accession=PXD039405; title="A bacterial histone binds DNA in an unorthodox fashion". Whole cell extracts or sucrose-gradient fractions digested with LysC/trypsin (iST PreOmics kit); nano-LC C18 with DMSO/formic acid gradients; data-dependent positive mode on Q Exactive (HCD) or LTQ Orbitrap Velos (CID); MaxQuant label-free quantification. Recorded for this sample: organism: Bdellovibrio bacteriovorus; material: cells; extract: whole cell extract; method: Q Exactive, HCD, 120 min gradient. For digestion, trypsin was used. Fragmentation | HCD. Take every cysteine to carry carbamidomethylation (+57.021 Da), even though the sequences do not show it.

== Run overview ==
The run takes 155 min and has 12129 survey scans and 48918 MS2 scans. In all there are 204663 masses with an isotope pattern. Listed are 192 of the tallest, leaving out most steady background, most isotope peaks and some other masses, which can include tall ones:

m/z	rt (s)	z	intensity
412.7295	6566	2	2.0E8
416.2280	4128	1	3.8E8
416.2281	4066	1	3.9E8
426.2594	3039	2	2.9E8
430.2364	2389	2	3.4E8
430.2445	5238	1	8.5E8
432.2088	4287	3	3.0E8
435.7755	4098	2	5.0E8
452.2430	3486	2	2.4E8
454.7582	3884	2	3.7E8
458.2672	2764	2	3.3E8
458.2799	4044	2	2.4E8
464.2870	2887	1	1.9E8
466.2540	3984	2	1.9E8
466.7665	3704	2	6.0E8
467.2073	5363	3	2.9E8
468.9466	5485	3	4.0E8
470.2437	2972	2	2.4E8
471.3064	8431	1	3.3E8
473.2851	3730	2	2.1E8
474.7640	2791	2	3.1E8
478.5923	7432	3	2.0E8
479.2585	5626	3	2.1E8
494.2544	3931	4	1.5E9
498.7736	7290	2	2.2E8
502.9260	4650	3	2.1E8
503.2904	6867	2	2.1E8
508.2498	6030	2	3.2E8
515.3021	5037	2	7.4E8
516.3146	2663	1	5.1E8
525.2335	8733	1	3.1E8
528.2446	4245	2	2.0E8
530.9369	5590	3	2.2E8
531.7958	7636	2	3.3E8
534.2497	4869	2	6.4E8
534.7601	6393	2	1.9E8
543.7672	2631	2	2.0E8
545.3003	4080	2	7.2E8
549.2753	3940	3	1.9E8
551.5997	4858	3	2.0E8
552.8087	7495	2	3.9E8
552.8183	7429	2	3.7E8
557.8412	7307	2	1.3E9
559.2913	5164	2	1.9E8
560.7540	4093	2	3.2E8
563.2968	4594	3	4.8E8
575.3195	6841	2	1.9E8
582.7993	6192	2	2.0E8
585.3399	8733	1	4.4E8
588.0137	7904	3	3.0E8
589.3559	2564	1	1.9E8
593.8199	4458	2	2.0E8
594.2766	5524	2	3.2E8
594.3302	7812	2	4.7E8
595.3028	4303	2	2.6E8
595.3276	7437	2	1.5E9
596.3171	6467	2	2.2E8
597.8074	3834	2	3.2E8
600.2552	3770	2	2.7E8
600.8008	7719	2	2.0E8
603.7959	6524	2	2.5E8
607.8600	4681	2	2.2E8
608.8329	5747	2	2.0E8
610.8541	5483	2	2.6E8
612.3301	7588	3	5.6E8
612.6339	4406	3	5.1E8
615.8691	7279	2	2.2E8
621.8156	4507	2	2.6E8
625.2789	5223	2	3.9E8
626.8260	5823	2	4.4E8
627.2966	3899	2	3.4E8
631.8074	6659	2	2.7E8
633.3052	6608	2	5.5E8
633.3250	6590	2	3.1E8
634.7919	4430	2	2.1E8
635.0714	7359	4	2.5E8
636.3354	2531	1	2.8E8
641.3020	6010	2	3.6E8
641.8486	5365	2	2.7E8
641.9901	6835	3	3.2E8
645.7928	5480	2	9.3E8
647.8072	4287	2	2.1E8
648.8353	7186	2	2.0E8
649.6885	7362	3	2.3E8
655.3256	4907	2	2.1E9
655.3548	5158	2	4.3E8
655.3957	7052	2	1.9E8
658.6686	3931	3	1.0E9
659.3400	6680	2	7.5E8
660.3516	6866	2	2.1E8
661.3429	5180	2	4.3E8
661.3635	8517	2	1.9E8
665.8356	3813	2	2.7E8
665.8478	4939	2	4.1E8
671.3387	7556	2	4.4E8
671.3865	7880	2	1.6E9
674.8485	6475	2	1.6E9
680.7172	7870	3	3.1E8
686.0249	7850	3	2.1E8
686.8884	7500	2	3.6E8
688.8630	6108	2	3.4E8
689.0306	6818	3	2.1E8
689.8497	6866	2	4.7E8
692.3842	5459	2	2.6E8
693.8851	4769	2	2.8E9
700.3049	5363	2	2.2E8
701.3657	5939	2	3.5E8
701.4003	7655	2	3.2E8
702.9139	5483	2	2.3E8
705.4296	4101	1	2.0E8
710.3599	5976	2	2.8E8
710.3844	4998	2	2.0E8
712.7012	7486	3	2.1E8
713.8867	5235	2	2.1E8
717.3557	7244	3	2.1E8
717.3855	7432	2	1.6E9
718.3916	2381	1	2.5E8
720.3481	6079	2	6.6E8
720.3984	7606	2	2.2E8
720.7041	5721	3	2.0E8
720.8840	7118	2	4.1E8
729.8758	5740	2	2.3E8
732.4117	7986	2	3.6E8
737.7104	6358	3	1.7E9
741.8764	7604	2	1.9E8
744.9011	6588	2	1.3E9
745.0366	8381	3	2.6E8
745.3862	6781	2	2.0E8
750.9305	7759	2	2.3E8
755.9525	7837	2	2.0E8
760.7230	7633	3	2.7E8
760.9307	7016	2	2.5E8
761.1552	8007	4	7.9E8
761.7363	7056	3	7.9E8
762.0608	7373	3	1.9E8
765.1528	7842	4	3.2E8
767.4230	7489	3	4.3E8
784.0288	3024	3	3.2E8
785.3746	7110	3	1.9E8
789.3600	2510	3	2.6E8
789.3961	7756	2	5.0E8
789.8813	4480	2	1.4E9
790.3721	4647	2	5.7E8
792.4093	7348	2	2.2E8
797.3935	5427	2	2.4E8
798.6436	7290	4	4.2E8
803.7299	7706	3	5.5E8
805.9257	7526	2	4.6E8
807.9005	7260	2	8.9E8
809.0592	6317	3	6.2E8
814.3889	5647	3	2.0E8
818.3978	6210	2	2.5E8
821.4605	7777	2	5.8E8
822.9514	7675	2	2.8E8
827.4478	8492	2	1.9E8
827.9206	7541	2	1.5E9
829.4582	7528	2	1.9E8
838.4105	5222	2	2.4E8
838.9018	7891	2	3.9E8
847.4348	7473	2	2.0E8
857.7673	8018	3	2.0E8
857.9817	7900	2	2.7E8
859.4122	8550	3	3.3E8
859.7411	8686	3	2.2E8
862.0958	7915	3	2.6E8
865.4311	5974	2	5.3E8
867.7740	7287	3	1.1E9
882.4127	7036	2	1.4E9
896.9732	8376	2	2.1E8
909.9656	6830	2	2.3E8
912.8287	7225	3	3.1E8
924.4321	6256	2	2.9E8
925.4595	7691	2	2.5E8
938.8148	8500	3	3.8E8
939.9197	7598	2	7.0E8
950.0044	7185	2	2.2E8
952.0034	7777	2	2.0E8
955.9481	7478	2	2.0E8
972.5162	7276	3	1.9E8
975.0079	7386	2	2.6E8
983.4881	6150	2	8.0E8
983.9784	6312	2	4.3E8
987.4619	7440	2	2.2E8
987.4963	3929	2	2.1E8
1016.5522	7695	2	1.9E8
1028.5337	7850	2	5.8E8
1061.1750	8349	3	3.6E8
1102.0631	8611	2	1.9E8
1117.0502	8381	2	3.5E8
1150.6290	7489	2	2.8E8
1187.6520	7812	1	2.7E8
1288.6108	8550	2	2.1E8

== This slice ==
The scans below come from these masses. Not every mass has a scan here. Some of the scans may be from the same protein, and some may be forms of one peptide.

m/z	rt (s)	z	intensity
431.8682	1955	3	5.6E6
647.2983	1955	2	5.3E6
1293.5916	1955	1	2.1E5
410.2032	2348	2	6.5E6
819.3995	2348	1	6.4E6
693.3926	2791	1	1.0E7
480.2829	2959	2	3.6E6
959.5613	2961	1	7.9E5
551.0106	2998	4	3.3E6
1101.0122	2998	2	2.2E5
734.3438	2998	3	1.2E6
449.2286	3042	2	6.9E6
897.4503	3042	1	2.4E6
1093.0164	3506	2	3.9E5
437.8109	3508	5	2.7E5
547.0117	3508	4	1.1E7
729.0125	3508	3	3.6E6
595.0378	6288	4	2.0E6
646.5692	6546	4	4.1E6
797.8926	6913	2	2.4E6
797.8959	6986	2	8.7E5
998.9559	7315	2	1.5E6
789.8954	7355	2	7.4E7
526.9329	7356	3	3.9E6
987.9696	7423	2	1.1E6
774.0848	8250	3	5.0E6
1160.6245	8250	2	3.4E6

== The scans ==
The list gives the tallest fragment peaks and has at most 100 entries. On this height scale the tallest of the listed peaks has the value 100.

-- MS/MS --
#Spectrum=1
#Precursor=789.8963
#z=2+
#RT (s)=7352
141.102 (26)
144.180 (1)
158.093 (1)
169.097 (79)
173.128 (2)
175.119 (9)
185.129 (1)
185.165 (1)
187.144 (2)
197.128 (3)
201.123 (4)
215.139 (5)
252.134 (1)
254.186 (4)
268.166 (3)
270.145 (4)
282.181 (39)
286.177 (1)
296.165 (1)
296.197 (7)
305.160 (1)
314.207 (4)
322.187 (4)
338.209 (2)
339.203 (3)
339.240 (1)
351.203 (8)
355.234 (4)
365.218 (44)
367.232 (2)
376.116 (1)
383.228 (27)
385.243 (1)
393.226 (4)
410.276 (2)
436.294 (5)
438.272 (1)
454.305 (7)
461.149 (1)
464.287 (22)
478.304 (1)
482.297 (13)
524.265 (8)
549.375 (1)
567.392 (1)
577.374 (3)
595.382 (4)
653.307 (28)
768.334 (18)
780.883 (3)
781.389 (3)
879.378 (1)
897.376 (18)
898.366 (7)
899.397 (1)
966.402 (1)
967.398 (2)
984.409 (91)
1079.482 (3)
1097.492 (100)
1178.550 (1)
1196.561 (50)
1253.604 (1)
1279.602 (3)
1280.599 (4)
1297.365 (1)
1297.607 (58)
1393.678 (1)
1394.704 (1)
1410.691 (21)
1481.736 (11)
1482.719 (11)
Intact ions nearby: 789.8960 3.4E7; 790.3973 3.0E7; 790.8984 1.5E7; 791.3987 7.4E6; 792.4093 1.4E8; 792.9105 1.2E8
Possible sequences:
- PALTVLSEDEMAFR	99%
Source protein: Short/branched chain specific acyl-CoA dehydrogenase, mitochondrial (Bd1973, Q6MLN4)
Annotated peaks: 141.10 a2; 158.09 y1-NH3; 169.10 b2; 173.13 internal-TV-CO; 175.12 y1; 185.13 internal-AL; 187.14 internal-LT-CO; 197.13 internal-LT-H2O; 201.12 internal-TV; 215.14 internal-LT; 254.19 a3; 268.17 internal-ALT-H2O; 282.18 b3; 286.18 internal-ALT; 296.20 internal-LTV-H2O; 305.16 y2-NH3; 314.21 internal-LTV; 322.19 y2; 355.23 a4; 365.22 b4-H2O; 376.12 internal-DEM; 383.23 b4; 385.24 internal-ALTV; 393.23 y3; 454.31 a5; 461.15 internal-SEDE; 464.29 b5-H2O; 482.30 b5; 524.27 y4; 577.37 b6-H2O; 595.38 b6; 653.31 y5; 768.33 y6; 780.88 p-H2O++; 781.39 p-NH3++; 897.38 y7; 966.40 y8-H2O; 967.40 y8-H2O iso1; 984.41 y8; 1079.48 y9-H2O; 1097.49 y9; 1178.55 y10-H2O; 1196.56 y10; 1279.60 y11-H2O; 1280.60 y11-H2O iso1; 1297.61 y11; 1393.68 y12-NH3; 1410.69 y12; 1481.74 y13

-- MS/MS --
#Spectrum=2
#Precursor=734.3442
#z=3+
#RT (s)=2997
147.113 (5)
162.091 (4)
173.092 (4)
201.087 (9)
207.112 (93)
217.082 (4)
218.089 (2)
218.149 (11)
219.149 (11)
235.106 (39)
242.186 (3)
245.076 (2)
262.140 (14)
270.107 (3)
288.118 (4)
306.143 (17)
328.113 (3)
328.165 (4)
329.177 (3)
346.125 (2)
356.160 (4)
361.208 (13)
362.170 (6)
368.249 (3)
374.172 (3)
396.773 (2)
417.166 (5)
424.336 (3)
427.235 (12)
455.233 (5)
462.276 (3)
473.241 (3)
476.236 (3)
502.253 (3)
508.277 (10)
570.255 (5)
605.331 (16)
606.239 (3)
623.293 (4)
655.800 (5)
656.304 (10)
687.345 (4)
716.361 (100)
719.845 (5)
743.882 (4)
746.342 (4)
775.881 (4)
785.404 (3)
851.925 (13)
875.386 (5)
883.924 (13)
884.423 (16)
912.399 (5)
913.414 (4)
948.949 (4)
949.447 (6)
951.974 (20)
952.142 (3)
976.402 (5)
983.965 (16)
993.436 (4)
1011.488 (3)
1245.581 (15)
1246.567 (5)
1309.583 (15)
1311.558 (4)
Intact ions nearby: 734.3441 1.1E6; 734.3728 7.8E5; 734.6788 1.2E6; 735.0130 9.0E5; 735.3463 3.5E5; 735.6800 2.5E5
Possible sequences:
- SFAESEIKPHVTHM(+15.99)DEEAK	99%
Source protein: Short/branched chain specific acyl-CoA dehydrogenase, mitochondrial (Bd1973, Q6MLN4)
Annotated peaks: 147.11 y1; 207.11 a2; 218.15 y2; 235.11 b2; 270.11 internal-AES-H2O; 288.12 internal-AES; 306.14 b3; 328.11 internal-ESE-H2O; 329.18 y3-H2O; 346.13 internal-ESE; 476.24 y4; 743.88 y13-CH4SO++; 746.34 b7-H2O; 775.88 y13++; 851.93 y15-CH4SO++; 883.92 y15++; 884.42 y15++ iso1; 912.40 y8-CH4SO; 976.40 y8; 983.97 y17++; 1245.58 y11-CH4SO; 1309.58 y11

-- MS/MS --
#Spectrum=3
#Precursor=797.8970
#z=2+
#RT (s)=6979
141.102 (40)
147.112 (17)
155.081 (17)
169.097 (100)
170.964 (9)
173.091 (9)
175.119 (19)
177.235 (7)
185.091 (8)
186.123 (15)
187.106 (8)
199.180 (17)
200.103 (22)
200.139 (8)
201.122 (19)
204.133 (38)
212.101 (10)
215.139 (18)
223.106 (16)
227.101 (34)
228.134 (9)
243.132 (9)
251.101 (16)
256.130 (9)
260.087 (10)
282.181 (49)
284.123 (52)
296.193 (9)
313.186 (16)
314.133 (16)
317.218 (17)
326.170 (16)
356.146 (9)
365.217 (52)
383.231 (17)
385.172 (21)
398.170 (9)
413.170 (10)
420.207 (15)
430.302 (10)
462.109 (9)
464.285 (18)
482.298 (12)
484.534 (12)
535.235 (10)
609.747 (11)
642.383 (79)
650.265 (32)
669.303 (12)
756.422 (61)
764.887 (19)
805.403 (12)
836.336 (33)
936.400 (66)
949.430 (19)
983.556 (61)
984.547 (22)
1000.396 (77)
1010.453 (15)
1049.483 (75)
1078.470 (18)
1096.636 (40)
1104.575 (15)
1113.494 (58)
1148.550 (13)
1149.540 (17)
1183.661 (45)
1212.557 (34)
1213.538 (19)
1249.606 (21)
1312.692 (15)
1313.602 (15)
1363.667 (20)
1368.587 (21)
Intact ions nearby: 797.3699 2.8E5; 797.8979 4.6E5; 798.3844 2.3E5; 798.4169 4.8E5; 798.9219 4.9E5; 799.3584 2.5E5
Against scan 1, the neutral mass is about 16.00 Da heavier. Recurring here: that scan's b2, b3, b4, b5 and y1. Moved by the same mass: that scan's y5 to 669.30, y8 to 1000.40, y9 to 1113.49, y10 to 1212.56, y11 to 1313.60.
Possible sequences:
- PALTVLSEDEM(+15.99)AFR	90%
Source protein: Short/branched chain specific acyl-CoA dehydrogenase, mitochondrial (Bd1973, Q6MLN4)
Annotated peaks: 141.10 a2; 169.10 b2; 175.12 y1; 282.18 b3; 365.22 b4-H2O; 383.23 b4; 464.29 b5-H2O; 482.30 b5; 669.30 y5; 936.40 y8-CH4SO; 1000.40 y8; 1049.48 y9-CH4SO; 1113.49 y9; 1148.55 y10-CH4SO; 1212.56 y10; 1249.61 y11-CH4SO; 1313.60 y11

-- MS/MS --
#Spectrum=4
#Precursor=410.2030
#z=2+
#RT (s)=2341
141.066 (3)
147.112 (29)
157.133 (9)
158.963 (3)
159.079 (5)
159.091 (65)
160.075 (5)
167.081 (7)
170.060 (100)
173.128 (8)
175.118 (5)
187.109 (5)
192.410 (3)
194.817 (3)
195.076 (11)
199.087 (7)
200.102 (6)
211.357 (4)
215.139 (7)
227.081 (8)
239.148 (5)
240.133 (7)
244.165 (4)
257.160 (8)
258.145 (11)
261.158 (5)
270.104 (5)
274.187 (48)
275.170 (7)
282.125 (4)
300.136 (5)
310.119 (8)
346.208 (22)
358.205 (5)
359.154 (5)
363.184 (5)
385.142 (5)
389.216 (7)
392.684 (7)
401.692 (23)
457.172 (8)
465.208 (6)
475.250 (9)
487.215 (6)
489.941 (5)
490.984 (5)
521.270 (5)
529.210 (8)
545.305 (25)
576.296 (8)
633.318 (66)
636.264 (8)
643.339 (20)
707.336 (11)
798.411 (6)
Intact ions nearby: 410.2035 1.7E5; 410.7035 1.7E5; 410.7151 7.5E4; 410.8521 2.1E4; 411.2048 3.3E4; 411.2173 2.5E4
Possible sequences:
- WGTEAQK	99%
Source protein: Short/branched chain specific acyl-CoA dehydrogenase, mitochondrial (Bd1973, Q6MLN4)
Annotated peaks: 147.11 y1; 159.09 imm(W); 257.16 y2-H2O; 258.15 y2-NH3; 275.17 y2; 346.21 y3; 359.15 internal-GTEA; 401.69 p-NH3++; 475.25 y4; 576.30 y5; 633.32 y6

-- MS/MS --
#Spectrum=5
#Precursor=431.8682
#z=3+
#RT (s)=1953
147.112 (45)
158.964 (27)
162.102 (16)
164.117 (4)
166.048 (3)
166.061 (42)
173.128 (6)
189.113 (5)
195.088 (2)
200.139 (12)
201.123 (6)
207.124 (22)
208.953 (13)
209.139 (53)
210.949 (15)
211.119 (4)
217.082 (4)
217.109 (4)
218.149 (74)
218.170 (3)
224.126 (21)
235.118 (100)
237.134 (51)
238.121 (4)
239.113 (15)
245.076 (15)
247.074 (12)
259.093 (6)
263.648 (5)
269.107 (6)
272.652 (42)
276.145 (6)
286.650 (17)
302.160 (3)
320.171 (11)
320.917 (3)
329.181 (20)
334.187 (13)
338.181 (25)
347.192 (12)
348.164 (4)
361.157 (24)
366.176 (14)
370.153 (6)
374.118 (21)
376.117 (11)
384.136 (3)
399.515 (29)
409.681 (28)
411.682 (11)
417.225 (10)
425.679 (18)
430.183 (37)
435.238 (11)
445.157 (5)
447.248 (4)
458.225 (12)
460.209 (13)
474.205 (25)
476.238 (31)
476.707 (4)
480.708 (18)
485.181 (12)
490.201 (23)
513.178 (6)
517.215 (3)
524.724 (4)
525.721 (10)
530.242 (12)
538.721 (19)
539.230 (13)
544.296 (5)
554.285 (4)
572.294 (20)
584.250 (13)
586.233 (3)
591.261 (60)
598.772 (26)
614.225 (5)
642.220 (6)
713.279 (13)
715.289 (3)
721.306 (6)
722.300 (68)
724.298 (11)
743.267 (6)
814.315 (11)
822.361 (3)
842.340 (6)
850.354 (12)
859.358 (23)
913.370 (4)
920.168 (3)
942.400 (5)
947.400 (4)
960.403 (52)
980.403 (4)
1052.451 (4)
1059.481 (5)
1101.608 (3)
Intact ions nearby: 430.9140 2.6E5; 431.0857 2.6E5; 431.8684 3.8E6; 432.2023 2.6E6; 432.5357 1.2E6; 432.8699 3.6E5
Compared with scan 2, this peptide measures about 907.43 Da lighter. Shared peaks include that scan's y1, y2 and y4. Shifted by that mass, divided by the ion's charge: that scan's y17++ to 530.24 (y9++ here).
Possible sequences:
- PHVTHMDEEAK	99%
Source protein: Short/branched chain specific acyl-CoA dehydrogenase, mitochondrial (Bd1973, Q6MLN4)
Annotated peaks: 147.11 y1; 200.14 y2-H2O; 201.12 y2-NH3; 207.12 a2; 209.14 internal-HV-CO; 211.12 internal-TH-CO; 217.08 internal-DE-CO; 217.11 b2-H2O; 218.15 y2; 235.12 b2; 237.13 internal-HV; 239.11 internal-TH; 245.08 internal-DE; 247.07 internal-MD; 259.09 internal-EE; 269.11 internal-HM; 286.65 b5++; 320.17 internal-HVT-H2O; 329.18 y3-H2O; 334.19 b3; 338.18 internal-HVT; 347.19 y3; 370.15 internal-THM; 374.12 internal-DEE; 376.12 internal-MDE; 399.52 y10+++; 409.68 b7++; 417.23 b4-H2O; 430.18 y7++; 435.24 b4; 445.16 internal-DEEA; 458.23 y4-H2O; 474.21 b8++; 476.24 y4; 480.71 y8++; 485.18 internal-THMD; 513.18 internal-HMDE; 530.24 y9++; 538.72 b9++; 544.30 a5; 554.29 b5-H2O; 572.29 b5; 591.26 y5; 598.77 y10++; 722.30 y6; 842.34 y7-NH3; 859.36 y7; 942.40 y8-H2O; 947.40 b8; 960.40 y8; 1059.48 y9

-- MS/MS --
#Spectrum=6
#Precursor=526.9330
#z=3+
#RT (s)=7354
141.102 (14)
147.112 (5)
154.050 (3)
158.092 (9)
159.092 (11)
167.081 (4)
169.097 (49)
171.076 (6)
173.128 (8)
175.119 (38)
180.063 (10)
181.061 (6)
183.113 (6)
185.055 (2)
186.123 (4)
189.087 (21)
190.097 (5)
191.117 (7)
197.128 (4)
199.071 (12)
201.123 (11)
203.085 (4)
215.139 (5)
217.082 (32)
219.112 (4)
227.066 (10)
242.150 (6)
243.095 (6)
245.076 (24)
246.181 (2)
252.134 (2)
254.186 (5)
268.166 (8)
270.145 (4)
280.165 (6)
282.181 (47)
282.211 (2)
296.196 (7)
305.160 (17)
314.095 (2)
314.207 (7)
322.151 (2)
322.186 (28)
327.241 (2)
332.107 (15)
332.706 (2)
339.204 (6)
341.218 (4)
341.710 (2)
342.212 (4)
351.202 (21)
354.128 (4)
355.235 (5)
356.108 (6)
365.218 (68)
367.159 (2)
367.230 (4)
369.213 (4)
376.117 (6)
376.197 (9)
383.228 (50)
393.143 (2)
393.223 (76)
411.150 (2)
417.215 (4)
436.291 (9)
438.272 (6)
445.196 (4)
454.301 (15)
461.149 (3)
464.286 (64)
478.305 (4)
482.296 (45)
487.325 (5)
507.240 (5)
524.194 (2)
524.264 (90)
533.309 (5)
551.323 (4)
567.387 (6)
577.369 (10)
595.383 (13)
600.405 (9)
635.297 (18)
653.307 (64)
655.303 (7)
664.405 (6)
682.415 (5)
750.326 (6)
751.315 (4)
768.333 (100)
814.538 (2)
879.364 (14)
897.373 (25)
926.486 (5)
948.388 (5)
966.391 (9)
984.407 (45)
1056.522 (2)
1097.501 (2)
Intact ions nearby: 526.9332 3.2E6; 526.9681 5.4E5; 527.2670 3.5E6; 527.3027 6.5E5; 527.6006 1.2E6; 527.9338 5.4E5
Same neutral mass as scan 1, in a different charge state and at about the same time. Shared peaks include that scan's y2, y3, y4, y5, y6, y7, y8 and y9.
Possible sequences:
- PALTVLSEDEMAFR	99%
Source protein: Short/branched chain specific acyl-CoA dehydrogenase, mitochondrial (Bd1973, Q6MLN4)
Annotated peaks: 141.10 a2; 158.09 y1-NH3; 169.10 b2; 173.13 internal-TV-CO; 175.12 y1; 183.11 internal-TV-H2O; 189.09 internal-SE-CO; 191.12 internal-AF-CO; 197.13 internal-LT-H2O; 199.07 internal-SE-H2O; 201.12 internal-TV; 203.09 internal-MA; 215.14 internal-LT; 217.08 internal-SE; 219.11 internal-AF; 227.07 internal-ED-H2O; 245.08 internal-ED; 254.19 a3; 282.18 b3; 296.20 internal-LTV-H2O; 305.16 y2-NH3; 314.10 internal-SED-H2O; 314.21 internal-LTV; 322.19 y2; 332.11 internal-SED; 355.24 a4; 365.22 b4-H2O; 376.12 internal-DEM; 376.20 y3-NH3; 383.23 b4; 393.22 y3; 445.20 internal-LSED; 454.30 a5; 461.15 internal-SEDE; 464.29 b5-H2O; 482.30 b5; 507.24 y4-NH3; 524.26 y4; 567.39 a6; 577.37 b6-H2O; 595.38 b6; 635.30 y5-H2O; 653.31 y5; 664.41 b7-H2O; 682.42 b7; 750.33 y6-H2O; 768.33 y6; 879.36 y7-H2O; 897.37 y7; 926.49 b9; 966.39 y8-H2O; 984.41 y8; 1097.50 y9

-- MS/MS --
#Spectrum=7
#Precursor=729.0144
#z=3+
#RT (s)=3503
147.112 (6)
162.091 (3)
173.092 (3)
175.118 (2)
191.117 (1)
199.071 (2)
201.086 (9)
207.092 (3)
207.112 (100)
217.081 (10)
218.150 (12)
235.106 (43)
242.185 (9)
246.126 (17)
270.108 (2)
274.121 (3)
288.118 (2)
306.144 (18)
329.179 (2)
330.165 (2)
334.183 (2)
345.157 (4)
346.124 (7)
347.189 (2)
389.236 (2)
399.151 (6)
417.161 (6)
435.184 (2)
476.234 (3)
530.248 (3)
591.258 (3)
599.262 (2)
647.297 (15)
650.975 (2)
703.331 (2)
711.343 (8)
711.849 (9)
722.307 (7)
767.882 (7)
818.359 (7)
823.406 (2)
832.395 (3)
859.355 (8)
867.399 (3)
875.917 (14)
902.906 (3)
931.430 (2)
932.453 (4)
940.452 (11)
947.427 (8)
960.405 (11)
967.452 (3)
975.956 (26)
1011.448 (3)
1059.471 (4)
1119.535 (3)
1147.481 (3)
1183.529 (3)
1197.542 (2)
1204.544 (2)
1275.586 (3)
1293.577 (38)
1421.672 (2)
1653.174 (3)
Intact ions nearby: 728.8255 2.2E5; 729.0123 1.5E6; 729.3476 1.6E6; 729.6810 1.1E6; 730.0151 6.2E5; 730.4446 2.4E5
Against scan 2, this peptide measures about 15.99 Da lighter. Shared peaks include scan 2's b2, b3, y1, y2 and y4. Moved by the same mass, divided by the ion's charge: scan 2's y8 to 960.41, y11 to 1293.58, y13++ to 767.88, y15++ to 875.92, y17++ to 975.96.
Possible sequences:
- SFAESEIKPHVTHMDEEAK	99%
Source protein: Short/branched chain specific acyl-CoA dehydrogenase, mitochondrial (Bd1973, Q6MLN4)
Annotated peaks: 147.11 y1; 173.09 internal-AE-CO; 199.07 internal-ES-H2O; 201.09 internal-AE; 207.11 a2; 217.08 internal-ES; 218.15 y2; 235.11 b2; 242.19 internal-IK; 270.11 internal-AES-H2O; 288.12 internal-AES; 306.14 b3; 329.18 y3-H2O; 330.17 y3-NH3; 334.18 internal-PHV; 346.12 internal-ESE; 347.19 y3; 417.16 internal-AESE; 435.18 b4; 476.23 y4; 530.25 y9++; 591.26 y5; 647.30 y11++; 650.98 y17+++; 703.33 internal-PHVTHM; 711.34 y12++; 711.85 y12++ iso1; 722.31 y6; 767.88 y13++; 823.41 y14-H2O++; 832.40 y14++; 859.36 y7; 867.40 y15-NH3++; 875.92 y15++; 931.43 y16-H2O++; 940.45 y16++; 960.41 y8; 967.45 y17-NH3++; 975.96 y17++; 1011.45 b18-NH3++; 1059.47 y9; 1275.59 y11-H2O; 1293.58 y11; 1421.67 y12

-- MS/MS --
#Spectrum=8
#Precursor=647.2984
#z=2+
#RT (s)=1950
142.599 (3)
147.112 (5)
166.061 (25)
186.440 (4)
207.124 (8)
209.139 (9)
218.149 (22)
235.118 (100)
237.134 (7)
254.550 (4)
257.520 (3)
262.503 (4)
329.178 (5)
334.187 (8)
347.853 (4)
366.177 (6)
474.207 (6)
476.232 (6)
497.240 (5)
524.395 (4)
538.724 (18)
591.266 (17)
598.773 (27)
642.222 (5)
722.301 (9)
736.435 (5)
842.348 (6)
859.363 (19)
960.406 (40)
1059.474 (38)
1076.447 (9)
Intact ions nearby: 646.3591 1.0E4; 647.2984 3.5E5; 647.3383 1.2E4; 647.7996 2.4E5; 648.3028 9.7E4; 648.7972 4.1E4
The same neutral mass as scan 5, at another charge and at about the same time. Shared peaks include scan 5's y2, y4, y5, y6, y7, y8, y9 and y10++.
Possible sequences:
- PHVTHMDEEAK	99%
Source protein: Short/branched chain specific acyl-CoA dehydrogenase, mitochondrial (Bd1973, Q6MLN4)
Annotated peaks: 147.11 y1; 207.12 a2; 209.14 internal-HV-CO; 218.15 y2; 235.12 b2; 237.13 internal-HV; 329.18 y3-H2O; 334.19 b3; 474.21 b8++; 476.23 y4; 538.72 b9++; 591.27 y5; 598.77 y10++; 722.30 y6; 859.36 y7; 960.41 y8; 1059.47 y9; 1076.45 b9

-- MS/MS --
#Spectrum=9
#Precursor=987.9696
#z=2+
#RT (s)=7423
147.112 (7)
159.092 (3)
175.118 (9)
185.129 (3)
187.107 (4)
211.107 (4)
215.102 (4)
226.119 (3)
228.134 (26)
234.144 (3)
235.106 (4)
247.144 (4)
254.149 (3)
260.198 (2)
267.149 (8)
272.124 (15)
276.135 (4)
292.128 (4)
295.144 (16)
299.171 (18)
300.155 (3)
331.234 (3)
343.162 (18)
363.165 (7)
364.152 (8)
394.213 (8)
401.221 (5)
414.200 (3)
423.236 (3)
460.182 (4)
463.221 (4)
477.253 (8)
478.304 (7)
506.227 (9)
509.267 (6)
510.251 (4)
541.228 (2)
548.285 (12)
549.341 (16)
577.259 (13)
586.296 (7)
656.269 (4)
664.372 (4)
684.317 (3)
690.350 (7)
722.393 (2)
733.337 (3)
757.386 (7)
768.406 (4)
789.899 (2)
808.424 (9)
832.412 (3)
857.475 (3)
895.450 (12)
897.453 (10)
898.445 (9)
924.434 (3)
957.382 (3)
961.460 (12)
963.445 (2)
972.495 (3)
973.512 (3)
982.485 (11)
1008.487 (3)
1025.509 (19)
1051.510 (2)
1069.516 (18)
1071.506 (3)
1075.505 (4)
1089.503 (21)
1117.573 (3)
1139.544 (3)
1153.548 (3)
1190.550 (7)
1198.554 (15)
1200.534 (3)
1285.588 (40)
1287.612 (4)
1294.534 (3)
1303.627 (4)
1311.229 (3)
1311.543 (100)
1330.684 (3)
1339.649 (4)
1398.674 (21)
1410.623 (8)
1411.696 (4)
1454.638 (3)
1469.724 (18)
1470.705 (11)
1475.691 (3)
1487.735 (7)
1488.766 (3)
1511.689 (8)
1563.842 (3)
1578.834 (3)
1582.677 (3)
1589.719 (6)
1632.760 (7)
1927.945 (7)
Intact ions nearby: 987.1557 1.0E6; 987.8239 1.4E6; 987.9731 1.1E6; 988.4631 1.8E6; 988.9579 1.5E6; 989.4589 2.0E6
Possible sequences:
- DVGAYALSESSSGSDAFALK	99%
Source protein: Short/branched chain specific acyl-CoA dehydrogenase, mitochondrial (Bd1973, Q6MLN4)
Annotated peaks: 147.11 y1; 187.11 a2; 215.10 b2; 228.13 internal-VGA; 260.20 y2; 272.12 b3; 292.13 internal-GAY; 331.23 y3; 343.16 b4; 363.17 internal-GAYA; 478.30 y4; 506.23 b5; 549.34 y5; 577.26 b6; 664.37 y6; 690.35 b7; 808.42 y8; 895.45 y9; 982.49 y10; 1051.51 y11-H2O; 1069.52 y11; 1198.55 y12; 1285.59 y13; 1398.67 y14; 1469.72 y15; 1632.76 y16

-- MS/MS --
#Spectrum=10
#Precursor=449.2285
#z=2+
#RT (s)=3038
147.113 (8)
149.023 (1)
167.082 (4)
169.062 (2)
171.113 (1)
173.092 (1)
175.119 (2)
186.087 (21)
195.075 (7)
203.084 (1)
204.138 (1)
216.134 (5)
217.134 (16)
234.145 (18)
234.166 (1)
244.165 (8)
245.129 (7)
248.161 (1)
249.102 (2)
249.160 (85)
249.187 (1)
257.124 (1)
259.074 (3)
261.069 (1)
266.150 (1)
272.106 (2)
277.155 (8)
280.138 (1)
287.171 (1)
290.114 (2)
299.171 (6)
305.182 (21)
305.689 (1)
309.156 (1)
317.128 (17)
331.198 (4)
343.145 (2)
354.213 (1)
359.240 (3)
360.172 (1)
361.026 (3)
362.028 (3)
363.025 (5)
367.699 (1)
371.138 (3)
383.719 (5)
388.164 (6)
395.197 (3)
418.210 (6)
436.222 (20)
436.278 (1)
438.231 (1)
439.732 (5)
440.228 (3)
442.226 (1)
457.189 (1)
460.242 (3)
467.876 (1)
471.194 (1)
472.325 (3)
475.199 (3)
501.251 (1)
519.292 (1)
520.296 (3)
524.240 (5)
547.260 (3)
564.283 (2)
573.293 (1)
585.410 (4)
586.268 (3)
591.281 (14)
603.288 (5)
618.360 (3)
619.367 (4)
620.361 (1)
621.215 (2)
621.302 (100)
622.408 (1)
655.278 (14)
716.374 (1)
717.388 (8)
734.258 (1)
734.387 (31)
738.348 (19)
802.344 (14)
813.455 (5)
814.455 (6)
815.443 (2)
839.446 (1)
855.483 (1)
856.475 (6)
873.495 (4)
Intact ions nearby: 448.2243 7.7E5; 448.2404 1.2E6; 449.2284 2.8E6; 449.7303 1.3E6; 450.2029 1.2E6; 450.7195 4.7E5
Possible sequences:
- YLGQMASK	99%
Source protein: Short/branched chain specific acyl-CoA dehydrogenase, mitochondrial (Bd1973, Q6MLN4)
Annotated peaks: 147.11 y1; 171.11 internal-LG; 186.09 internal-GQ; 203.08 internal-MA; 216.13 y2-H2O; 234.15 y2; 249.16 a2; 277.16 b2; 287.17 y3-H2O; 299.17 internal-LGQ; 305.18 y3; 317.13 internal-GQM; 367.70 y7++; 388.16 internal-GQMA; 418.21 y4-H2O; 436.22 y4; 440.23 p-H2O++; 547.26 y5-NH3; 564.28 y5; 603.29 y6-H2O; 621.30 y6; 716.37 y7-H2O; 734.39 y7

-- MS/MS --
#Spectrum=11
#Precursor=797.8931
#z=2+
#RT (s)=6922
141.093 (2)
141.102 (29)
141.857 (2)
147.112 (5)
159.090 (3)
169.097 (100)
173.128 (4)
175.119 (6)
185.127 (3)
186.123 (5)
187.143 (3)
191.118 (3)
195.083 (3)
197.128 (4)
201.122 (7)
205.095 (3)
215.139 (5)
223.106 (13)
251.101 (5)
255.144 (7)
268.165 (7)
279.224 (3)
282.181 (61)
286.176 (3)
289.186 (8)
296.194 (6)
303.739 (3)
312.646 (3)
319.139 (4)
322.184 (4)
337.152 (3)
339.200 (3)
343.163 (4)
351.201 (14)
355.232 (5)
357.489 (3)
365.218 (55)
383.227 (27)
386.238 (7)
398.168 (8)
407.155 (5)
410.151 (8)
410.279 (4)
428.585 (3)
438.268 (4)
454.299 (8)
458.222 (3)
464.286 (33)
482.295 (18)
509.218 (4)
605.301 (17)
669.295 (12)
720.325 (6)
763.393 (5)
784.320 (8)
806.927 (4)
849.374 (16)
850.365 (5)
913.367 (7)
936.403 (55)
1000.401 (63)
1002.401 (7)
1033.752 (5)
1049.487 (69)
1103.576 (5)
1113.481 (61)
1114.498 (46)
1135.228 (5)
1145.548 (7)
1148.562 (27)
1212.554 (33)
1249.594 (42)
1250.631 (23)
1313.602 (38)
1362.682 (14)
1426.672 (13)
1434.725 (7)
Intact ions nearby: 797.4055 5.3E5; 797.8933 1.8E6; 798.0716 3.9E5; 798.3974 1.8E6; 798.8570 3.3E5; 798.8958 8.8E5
Same precursor as scan 3. The peaks in common include that scan's b4, b5, y1, y5, y8, y9, y10 and y11.
Possible sequences:
- PALTVLSEDEM(+15.99)AFR	99%
Source protein: Short/branched chain specific acyl-CoA dehydrogenase, mitochondrial (Bd1973, Q6MLN4)
Annotated peaks: 141.10 a2; 169.10 b2; 173.13 internal-TV-CO; 175.12 y1; 185.13 internal-AL; 187.14 internal-LT-CO; 197.13 internal-LT-H2O; 201.12 internal-TV; 215.14 internal-LT; 268.17 internal-ALT-H2O; 282.18 b3; 286.18 internal-ALT; 322.18 y2; 355.23 a4; 365.22 b4-H2O; 383.23 b4; 454.30 a5; 464.29 b5-H2O; 482.30 b5; 605.30 y5-CH4SO; 669.30 y5; 720.33 y6-CH4SO; 784.32 y6; 849.37 y7-CH4SO; 913.37 y7; 936.40 y8-CH4SO; 1000.40 y8; 1049.49 y9-CH4SO; 1113.48 y9; 1212.55 y10; 1249.59 y11-CH4SO; 1313.60 y11; 1362.68 y12-CH4SO; 1426.67 y12

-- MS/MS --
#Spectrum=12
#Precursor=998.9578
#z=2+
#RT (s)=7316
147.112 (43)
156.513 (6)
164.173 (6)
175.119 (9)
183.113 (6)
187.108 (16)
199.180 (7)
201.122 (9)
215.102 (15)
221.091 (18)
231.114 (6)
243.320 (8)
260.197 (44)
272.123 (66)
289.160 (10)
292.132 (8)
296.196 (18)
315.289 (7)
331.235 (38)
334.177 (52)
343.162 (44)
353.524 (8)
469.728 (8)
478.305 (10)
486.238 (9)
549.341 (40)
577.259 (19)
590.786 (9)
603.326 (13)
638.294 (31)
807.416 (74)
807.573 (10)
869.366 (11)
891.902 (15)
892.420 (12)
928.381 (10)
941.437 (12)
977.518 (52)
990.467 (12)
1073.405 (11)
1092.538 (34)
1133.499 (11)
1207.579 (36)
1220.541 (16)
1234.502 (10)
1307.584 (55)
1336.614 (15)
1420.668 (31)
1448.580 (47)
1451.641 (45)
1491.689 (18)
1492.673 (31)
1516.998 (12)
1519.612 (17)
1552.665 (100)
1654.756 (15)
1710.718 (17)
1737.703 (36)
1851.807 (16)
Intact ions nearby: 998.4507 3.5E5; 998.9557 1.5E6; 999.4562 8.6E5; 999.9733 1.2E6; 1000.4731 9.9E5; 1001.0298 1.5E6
Against scan 9, the neutral mass is about 21.98 Da heavier. Shared peaks include that scan's b3, b4, b6, y1, y2, y3, y4 and y5. Moved by the same mass: that scan's y12 to 1220.54, y13 to 1307.58, y14 to 1420.67, y15 to 1491.69, y16 to 1654.76.
Possible sequences:
- DVGAYALSESSSGSDAFALK with a sodium ion in place of a proton (+21.982 Da) (unlocalised)	90%
Source protein: Short/branched chain specific acyl-CoA dehydrogenase, mitochondrial (Bd1973, Q6MLN4)
Annotated peaks: 147.11 y1; 183.11 internal-LS-H2O; 187.11 a2; 201.12 internal-LS; 215.10 b2; 260.20 y2; 272.12 b3; 331.24 y3; 343.16 b4; 478.31 y4; 549.34 y5; 577.26 b6; 891.90 y18++; 941.44 y19++; 1220.54 y12; 1307.58 y13; 1420.67 y14; 1448.58 b15; 1491.69 y15; 1519.61 b16; 1654.76 y16; 1737.70 b18

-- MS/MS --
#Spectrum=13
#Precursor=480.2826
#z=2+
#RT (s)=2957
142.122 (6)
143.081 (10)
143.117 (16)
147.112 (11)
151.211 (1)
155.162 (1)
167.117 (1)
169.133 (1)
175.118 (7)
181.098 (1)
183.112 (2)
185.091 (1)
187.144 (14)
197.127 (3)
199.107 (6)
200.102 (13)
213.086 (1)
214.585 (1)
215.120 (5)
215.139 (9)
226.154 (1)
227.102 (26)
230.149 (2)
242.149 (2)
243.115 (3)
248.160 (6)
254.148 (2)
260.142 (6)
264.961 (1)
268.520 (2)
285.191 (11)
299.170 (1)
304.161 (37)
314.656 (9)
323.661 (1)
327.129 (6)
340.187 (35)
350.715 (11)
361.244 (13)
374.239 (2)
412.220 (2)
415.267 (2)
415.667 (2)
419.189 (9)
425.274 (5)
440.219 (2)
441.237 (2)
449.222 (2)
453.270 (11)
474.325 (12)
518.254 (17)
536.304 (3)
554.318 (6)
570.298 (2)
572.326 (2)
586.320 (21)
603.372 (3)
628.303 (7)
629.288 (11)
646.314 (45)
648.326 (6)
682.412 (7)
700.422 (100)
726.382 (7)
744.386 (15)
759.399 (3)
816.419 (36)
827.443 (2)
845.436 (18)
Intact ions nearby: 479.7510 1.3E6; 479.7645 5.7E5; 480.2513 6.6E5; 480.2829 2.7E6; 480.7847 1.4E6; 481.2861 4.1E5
Possible sequences:
- MKPEILTK	99%
Source protein: Short/branched chain specific acyl-CoA dehydrogenase, mitochondrial (Bd1973, Q6MLN4)
Annotated peaks: 147.11 y1; 230.15 y2-H2O; 243.12 b2-NH3; 248.16 y2; 260.14 b2; 340.19 internal-PEI; 350.72 y6++; 361.24 y3; 453.27 internal-PEIL; 474.33 y4; 554.32 internal-PEILT; 603.37 y5; 682.41 y6-H2O; 700.42 y6
Probably co-isolated: AAGIQVDER, 2+, precursor 479.75. Ions: 143.08 b2; 175.12 y1; 200.10 b3; 304.16 y2; 419.19 y3; 518.25 y4; 646.31 y5; 759.40 y6; 816.42 y7

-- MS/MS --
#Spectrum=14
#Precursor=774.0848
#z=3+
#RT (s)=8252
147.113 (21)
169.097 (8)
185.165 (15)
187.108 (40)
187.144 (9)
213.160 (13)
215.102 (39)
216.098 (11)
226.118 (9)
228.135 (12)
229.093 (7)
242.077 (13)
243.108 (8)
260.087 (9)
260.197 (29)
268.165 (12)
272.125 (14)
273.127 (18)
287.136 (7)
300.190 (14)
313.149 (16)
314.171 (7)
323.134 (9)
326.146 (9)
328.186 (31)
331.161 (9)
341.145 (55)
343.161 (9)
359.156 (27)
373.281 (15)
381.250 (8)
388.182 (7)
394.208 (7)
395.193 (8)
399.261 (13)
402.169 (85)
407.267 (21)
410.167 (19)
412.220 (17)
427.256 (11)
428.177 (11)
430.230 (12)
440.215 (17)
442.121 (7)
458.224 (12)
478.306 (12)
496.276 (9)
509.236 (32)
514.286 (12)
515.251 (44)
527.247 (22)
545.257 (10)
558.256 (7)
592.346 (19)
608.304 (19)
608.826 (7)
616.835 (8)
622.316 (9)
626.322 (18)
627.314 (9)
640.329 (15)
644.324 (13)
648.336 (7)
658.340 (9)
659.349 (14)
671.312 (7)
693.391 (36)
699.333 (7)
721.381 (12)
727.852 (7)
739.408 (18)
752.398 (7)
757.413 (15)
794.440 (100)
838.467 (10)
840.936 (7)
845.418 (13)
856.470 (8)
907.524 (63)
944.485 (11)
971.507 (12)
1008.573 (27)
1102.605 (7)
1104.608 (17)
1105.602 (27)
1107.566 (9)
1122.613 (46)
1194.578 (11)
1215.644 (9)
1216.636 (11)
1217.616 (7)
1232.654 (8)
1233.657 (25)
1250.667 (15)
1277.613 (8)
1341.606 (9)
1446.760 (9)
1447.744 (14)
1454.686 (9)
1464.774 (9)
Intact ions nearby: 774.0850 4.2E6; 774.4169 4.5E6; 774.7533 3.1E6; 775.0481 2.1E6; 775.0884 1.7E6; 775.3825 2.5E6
Possible sequences:
- VDGSVSVLVDVQNTLTTNAFLK	99%
Source protein: Short/branched chain specific acyl-CoA dehydrogenase, mitochondrial (Bd1973, Q6MLN4)
Annotated peaks: 147.11 y1; 185.17 internal-VL-CO; 187.11 a2; 213.16 internal-VL; 215.10 b2; 216.10 internal-NT; 228.14 internal-VQ; 242.08 internal-DGS-H2O; 243.11 internal-QN; 260.09 internal-DGS; 260.20 y2; 272.13 b3; 287.14 internal-TNA; 300.19 internal-SVL; 314.17 internal-VDV; 328.19 internal-LVD; 331.16 a4; 341.15 b4-H2O; 343.16 internal-DVQ; 359.16 b4; 388.18 internal-TTNA; 399.26 internal-VSVL; 407.27 y3; 427.26 internal-VLVD; 430.23 a5; 440.22 b5-H2O; 458.22 b5; 478.31 y4; 496.28 y9-NH3++; 527.25 b6-H2O; 545.26 b6; 592.35 y5; 616.84 y11-H2O++; 626.32 b7-H2O; 644.32 b7; 693.39 y6; 739.41 b8-H2O; 757.41 b8; 794.44 y7; 838.47 b9-H2O; 856.47 b9; 907.52 y8; 971.51 b10; 1008.57 y9; 1104.61 y10-H2O; 1105.60 y10-NH3; 1122.61 y10; 1232.65 y11-H2O; 1233.66 y11-NH3; 1250.67 y11; 1446.76 y13-H2O; 1447.74 y13-NH3; 1464.77 y13
Probably co-isolated: NNDDIAIIIM(+15.99)SYVADHDIFK, 3+, precursor 775.05. Ions: 229.09 b2; 659.35 y5; 845.42 y7; 944.49 y8; 1194.58 y10

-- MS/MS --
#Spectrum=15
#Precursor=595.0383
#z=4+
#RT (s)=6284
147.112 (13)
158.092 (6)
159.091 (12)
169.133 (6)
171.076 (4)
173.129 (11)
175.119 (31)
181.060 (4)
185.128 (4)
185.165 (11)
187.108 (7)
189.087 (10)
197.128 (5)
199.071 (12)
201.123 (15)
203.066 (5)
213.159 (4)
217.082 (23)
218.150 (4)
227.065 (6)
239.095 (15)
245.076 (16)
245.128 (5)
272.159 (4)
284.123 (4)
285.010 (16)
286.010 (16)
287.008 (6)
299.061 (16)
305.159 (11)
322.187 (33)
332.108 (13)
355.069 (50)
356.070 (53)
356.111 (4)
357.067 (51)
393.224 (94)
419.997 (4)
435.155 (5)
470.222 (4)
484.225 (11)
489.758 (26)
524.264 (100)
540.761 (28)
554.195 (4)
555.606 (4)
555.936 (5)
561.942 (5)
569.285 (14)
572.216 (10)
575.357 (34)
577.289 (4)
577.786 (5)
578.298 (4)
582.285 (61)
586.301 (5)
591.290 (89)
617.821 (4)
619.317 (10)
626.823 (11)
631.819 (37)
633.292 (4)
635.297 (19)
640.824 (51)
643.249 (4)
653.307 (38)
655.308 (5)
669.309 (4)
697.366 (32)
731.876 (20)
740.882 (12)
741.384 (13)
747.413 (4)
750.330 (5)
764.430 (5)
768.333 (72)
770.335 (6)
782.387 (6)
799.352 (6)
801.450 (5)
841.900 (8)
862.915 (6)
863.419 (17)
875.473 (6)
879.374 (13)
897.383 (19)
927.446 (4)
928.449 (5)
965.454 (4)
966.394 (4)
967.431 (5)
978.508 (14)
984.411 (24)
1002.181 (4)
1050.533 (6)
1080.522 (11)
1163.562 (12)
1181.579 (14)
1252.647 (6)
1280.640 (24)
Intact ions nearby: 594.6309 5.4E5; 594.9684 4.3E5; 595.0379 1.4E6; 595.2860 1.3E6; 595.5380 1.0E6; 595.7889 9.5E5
Relative to scan 1, the neutral mass is about 798.35 Da heavier. Recurring here: that scan's y1, y2, y3, y4, y5, y6, y7 and y8. Shifted by that mass: that scan's b2 to 967.43 (b9 here), b3 to 1080.52 (b10 here), b4 to 1181.58 (b11 here), b5 to 1280.64 (b12 here).
Possible sequences:
- SDMTHARPALTVLSEDEMAFR	99%
Source protein: Short/branched chain specific acyl-CoA dehydrogenase, mitochondrial (Bd1973, Q6MLN4)
Annotated peaks: 158.09 y1-NH3; 173.13 internal-TV-CO; 175.12 y1; 185.13 internal-AL; 185.17 internal-VL-CO; 189.09 internal-SE-CO; 199.07 internal-SE-H2O; 201.12 internal-TV; 203.07 b2; 213.16 internal-VL; 217.08 internal-SE; 227.07 internal-ED-H2O; 245.08 internal-ED; 305.16 y2-NH3; 322.19 y2; 332.11 internal-SED; 393.22 y3; 435.16 b4; 484.23 b9++; 524.26 y4; 540.76 b10++; 554.20 b5-H2O; 572.22 b5; 582.29 b11-H2O++; 591.29 b11++; 631.82 b12-H2O++; 635.30 y5-H2O; 640.82 b12++; 643.25 b6; 653.31 y5; 697.37 b13++; 731.88 b14-H2O++; 740.88 b14++; 741.38 b14++ iso1; 750.33 y6-H2O; 768.33 y6; 799.35 b7; 862.92 b16++; 879.37 b8-NH3; 897.38 y7; 927.45 b17++; 966.39 y8-H2O; 967.43 b9; 984.41 y8; 1080.52 b10; 1163.56 b11-H2O; 1181.58 b11; 1252.65 a12; 1280.64 b12

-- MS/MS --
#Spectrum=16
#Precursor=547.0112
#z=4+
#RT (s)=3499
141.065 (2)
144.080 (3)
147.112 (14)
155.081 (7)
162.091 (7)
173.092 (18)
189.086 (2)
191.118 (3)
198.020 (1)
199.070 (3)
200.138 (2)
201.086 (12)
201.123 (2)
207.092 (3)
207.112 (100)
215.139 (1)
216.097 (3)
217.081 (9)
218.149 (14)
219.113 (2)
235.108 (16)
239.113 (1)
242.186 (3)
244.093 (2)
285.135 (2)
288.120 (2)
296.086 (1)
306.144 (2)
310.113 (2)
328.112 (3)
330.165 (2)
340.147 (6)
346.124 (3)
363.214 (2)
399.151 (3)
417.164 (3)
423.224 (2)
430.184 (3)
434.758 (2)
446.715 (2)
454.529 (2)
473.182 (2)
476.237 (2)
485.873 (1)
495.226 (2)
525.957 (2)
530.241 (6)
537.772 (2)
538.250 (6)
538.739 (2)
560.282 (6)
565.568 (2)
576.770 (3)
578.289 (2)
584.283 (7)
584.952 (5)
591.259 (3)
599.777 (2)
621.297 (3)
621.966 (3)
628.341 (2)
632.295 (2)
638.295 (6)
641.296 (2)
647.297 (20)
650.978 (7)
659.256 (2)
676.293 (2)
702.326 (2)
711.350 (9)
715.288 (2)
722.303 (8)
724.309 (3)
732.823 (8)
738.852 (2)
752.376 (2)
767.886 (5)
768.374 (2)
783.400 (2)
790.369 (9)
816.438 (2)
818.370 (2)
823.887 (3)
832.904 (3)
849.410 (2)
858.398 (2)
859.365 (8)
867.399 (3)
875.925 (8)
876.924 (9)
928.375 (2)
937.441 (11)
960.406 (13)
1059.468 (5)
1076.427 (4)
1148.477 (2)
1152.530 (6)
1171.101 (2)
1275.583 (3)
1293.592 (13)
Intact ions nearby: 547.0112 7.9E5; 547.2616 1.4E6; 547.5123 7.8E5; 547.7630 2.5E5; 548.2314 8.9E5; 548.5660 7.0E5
The same neutral mass as scan 7, in a different charge state and at about the same time. Recurring here: scan 7's y9, y9++, y11, y11++, y12++, y13++, y15++ and y17+++.
Possible sequences:
- SFAESEIKPHVTHMDEEAK	99%
Source protein: Short/branched chain specific acyl-CoA dehydrogenase, mitochondrial (Bd1973, Q6MLN4)
Annotated peaks: 147.11 y1; 173.09 internal-AE-CO; 189.09 internal-ES-CO; 191.12 internal-FA-CO; 199.07 internal-ES-H2O; 200.14 y2-H2O; 201.09 internal-AE; 201.12 y2-NH3; 207.11 a2; 217.08 internal-ES; 218.15 y2; 219.11 internal-FA; 235.11 b2; 239.11 internal-TH; 242.19 internal-IK; 288.12 internal-AES; 306.14 b3; 328.11 internal-ESE-H2O; 330.17 y3-NH3; 346.12 internal-ESE; 363.21 internal-KPH; 417.16 internal-AESE; 430.18 y7++; 446.72 b8++; 476.24 y4; 530.24 y9++; 584.28 y15+++; 591.26 y5; 638.30 y11-H2O++; 647.30 y11++; 650.98 y17+++; 711.35 y12++; 722.30 y6; 767.89 y13++; 823.89 y14-NH3++; 859.37 y7; 867.40 y15-NH3++; 875.93 y15++; 960.41 y8; 1059.47 y9; 1275.58 y11-H2O; 1293.59 y11

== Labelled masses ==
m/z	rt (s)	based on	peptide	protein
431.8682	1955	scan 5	PHVTHMDEEAK	Short/branched chain specific acyl-CoA dehydrogenase, mitochondrial (Q6MLN4)
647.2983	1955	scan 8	PHVTHMDEEAK	Short/branched chain specific acyl-CoA dehydrogenase, mitochondrial (Q6MLN4)
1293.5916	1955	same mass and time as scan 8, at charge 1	PHVTHMDEEAK	Short/branched chain specific acyl-CoA dehydrogenase, mitochondrial (Q6MLN4)
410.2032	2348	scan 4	WGTEAQK	Short/branched chain specific acyl-CoA dehydrogenase, mitochondrial (Q6MLN4)
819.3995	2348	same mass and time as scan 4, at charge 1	WGTEAQK	Short/branched chain specific acyl-CoA dehydrogenase, mitochondrial (Q6MLN4)
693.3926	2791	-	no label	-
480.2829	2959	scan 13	MKPEILTK	Short/branched chain specific acyl-CoA dehydrogenase, mitochondrial (Q6MLN4)
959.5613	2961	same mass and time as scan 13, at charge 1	MKPEILTK	Short/branched chain specific acyl-CoA dehydrogenase, mitochondrial (Q6MLN4)
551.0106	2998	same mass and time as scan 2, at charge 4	SFAESEIKPHVTHM(+15.99)DEEAK	Short/branched chain specific acyl-CoA dehydrogenase, mitochondrial (Q6MLN4)
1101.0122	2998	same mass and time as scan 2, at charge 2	SFAESEIKPHVTHM(+15.99)DEEAK	Short/branched chain specific acyl-CoA dehydrogenase, mitochondrial (Q6MLN4)
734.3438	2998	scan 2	SFAESEIKPHVTHM(+15.99)DEEAK	Short/branched chain specific acyl-CoA dehydrogenase, mitochondrial (Q6MLN4)
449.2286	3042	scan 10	YLGQMASK	Short/branched chain specific acyl-CoA dehydrogenase, mitochondrial (Q6MLN4)
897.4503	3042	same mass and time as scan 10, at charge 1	YLGQMASK	Short/branched chain specific acyl-CoA dehydrogenase, mitochondrial (Q6MLN4)
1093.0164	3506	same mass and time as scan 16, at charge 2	SFAESEIKPHVTHMDEEAK	Short/branched chain specific acyl-CoA dehydrogenase, mitochondrial (Q6MLN4)
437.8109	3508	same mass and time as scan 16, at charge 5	SFAESEIKPHVTHMDEEAK	Short/branched chain specific acyl-CoA dehydrogenase, mitochondrial (Q6MLN4)
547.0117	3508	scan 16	SFAESEIKPHVTHMDEEAK	Short/branched chain specific acyl-CoA dehydrogenase, mitochondrial (Q6MLN4)
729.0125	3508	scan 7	SFAESEIKPHVTHMDEEAK	Short/branched chain specific acyl-CoA dehydrogenase, mitochondrial (Q6MLN4)
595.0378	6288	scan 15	SDMTHARPALTVLSEDEMAFR	Short/branched chain specific acyl-CoA dehydrogenase, mitochondrial (Q6MLN4)
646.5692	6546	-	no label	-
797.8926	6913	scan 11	PALTVLSEDEM(+15.99)AFR	Short/branched chain specific acyl-CoA dehydrogenase, mitochondrial (Q6MLN4)
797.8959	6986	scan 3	PALTVLSEDEM(+15.99)AFR	Short/branched chain specific acyl-CoA dehydrogenase, mitochondrial (Q6MLN4)
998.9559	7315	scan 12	DVGAYALSESSSGSDAFALK plus a sodium ion in place of a proton (+21.982 Da), site not determined	Short/branched chain specific acyl-CoA dehydrogenase, mitochondrial (Q6MLN4)
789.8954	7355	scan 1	PALTVLSEDEMAFR	Short/branched chain specific acyl-CoA dehydrogenase, mitochondrial (Q6MLN4)
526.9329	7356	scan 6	PALTVLSEDEMAFR	Short/branched chain specific acyl-CoA dehydrogenase, mitochondrial (Q6MLN4)
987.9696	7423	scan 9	DVGAYALSESSSGSDAFALK	Short/branched chain specific acyl-CoA dehydrogenase, mitochondrial (Q6MLN4)
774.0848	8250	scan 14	VDGSVSVLVDVQNTLTTNAFLK	Short/branched chain specific acyl-CoA dehydrogenase, mitochondrial (Q6MLN4)
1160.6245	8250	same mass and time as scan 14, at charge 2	VDGSVSVLVDVQNTLTTNAFLK	Short/branched chain specific acyl-CoA dehydrogenase, mitochondrial (Q6MLN4)

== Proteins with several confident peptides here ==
- Scans 1, 2, 3, 4, 5, 6, 7, 8, 9, 10, 11, 12, 13, 14, 15 and 16: 9 peptides of Short/branched chain specific acyl-CoA dehydrogenase, mitochondrial (Bd1973, Q6MLN4). These scans cover residues 2-22, 27-53, 88-116 and 119-146 of its 388 residues.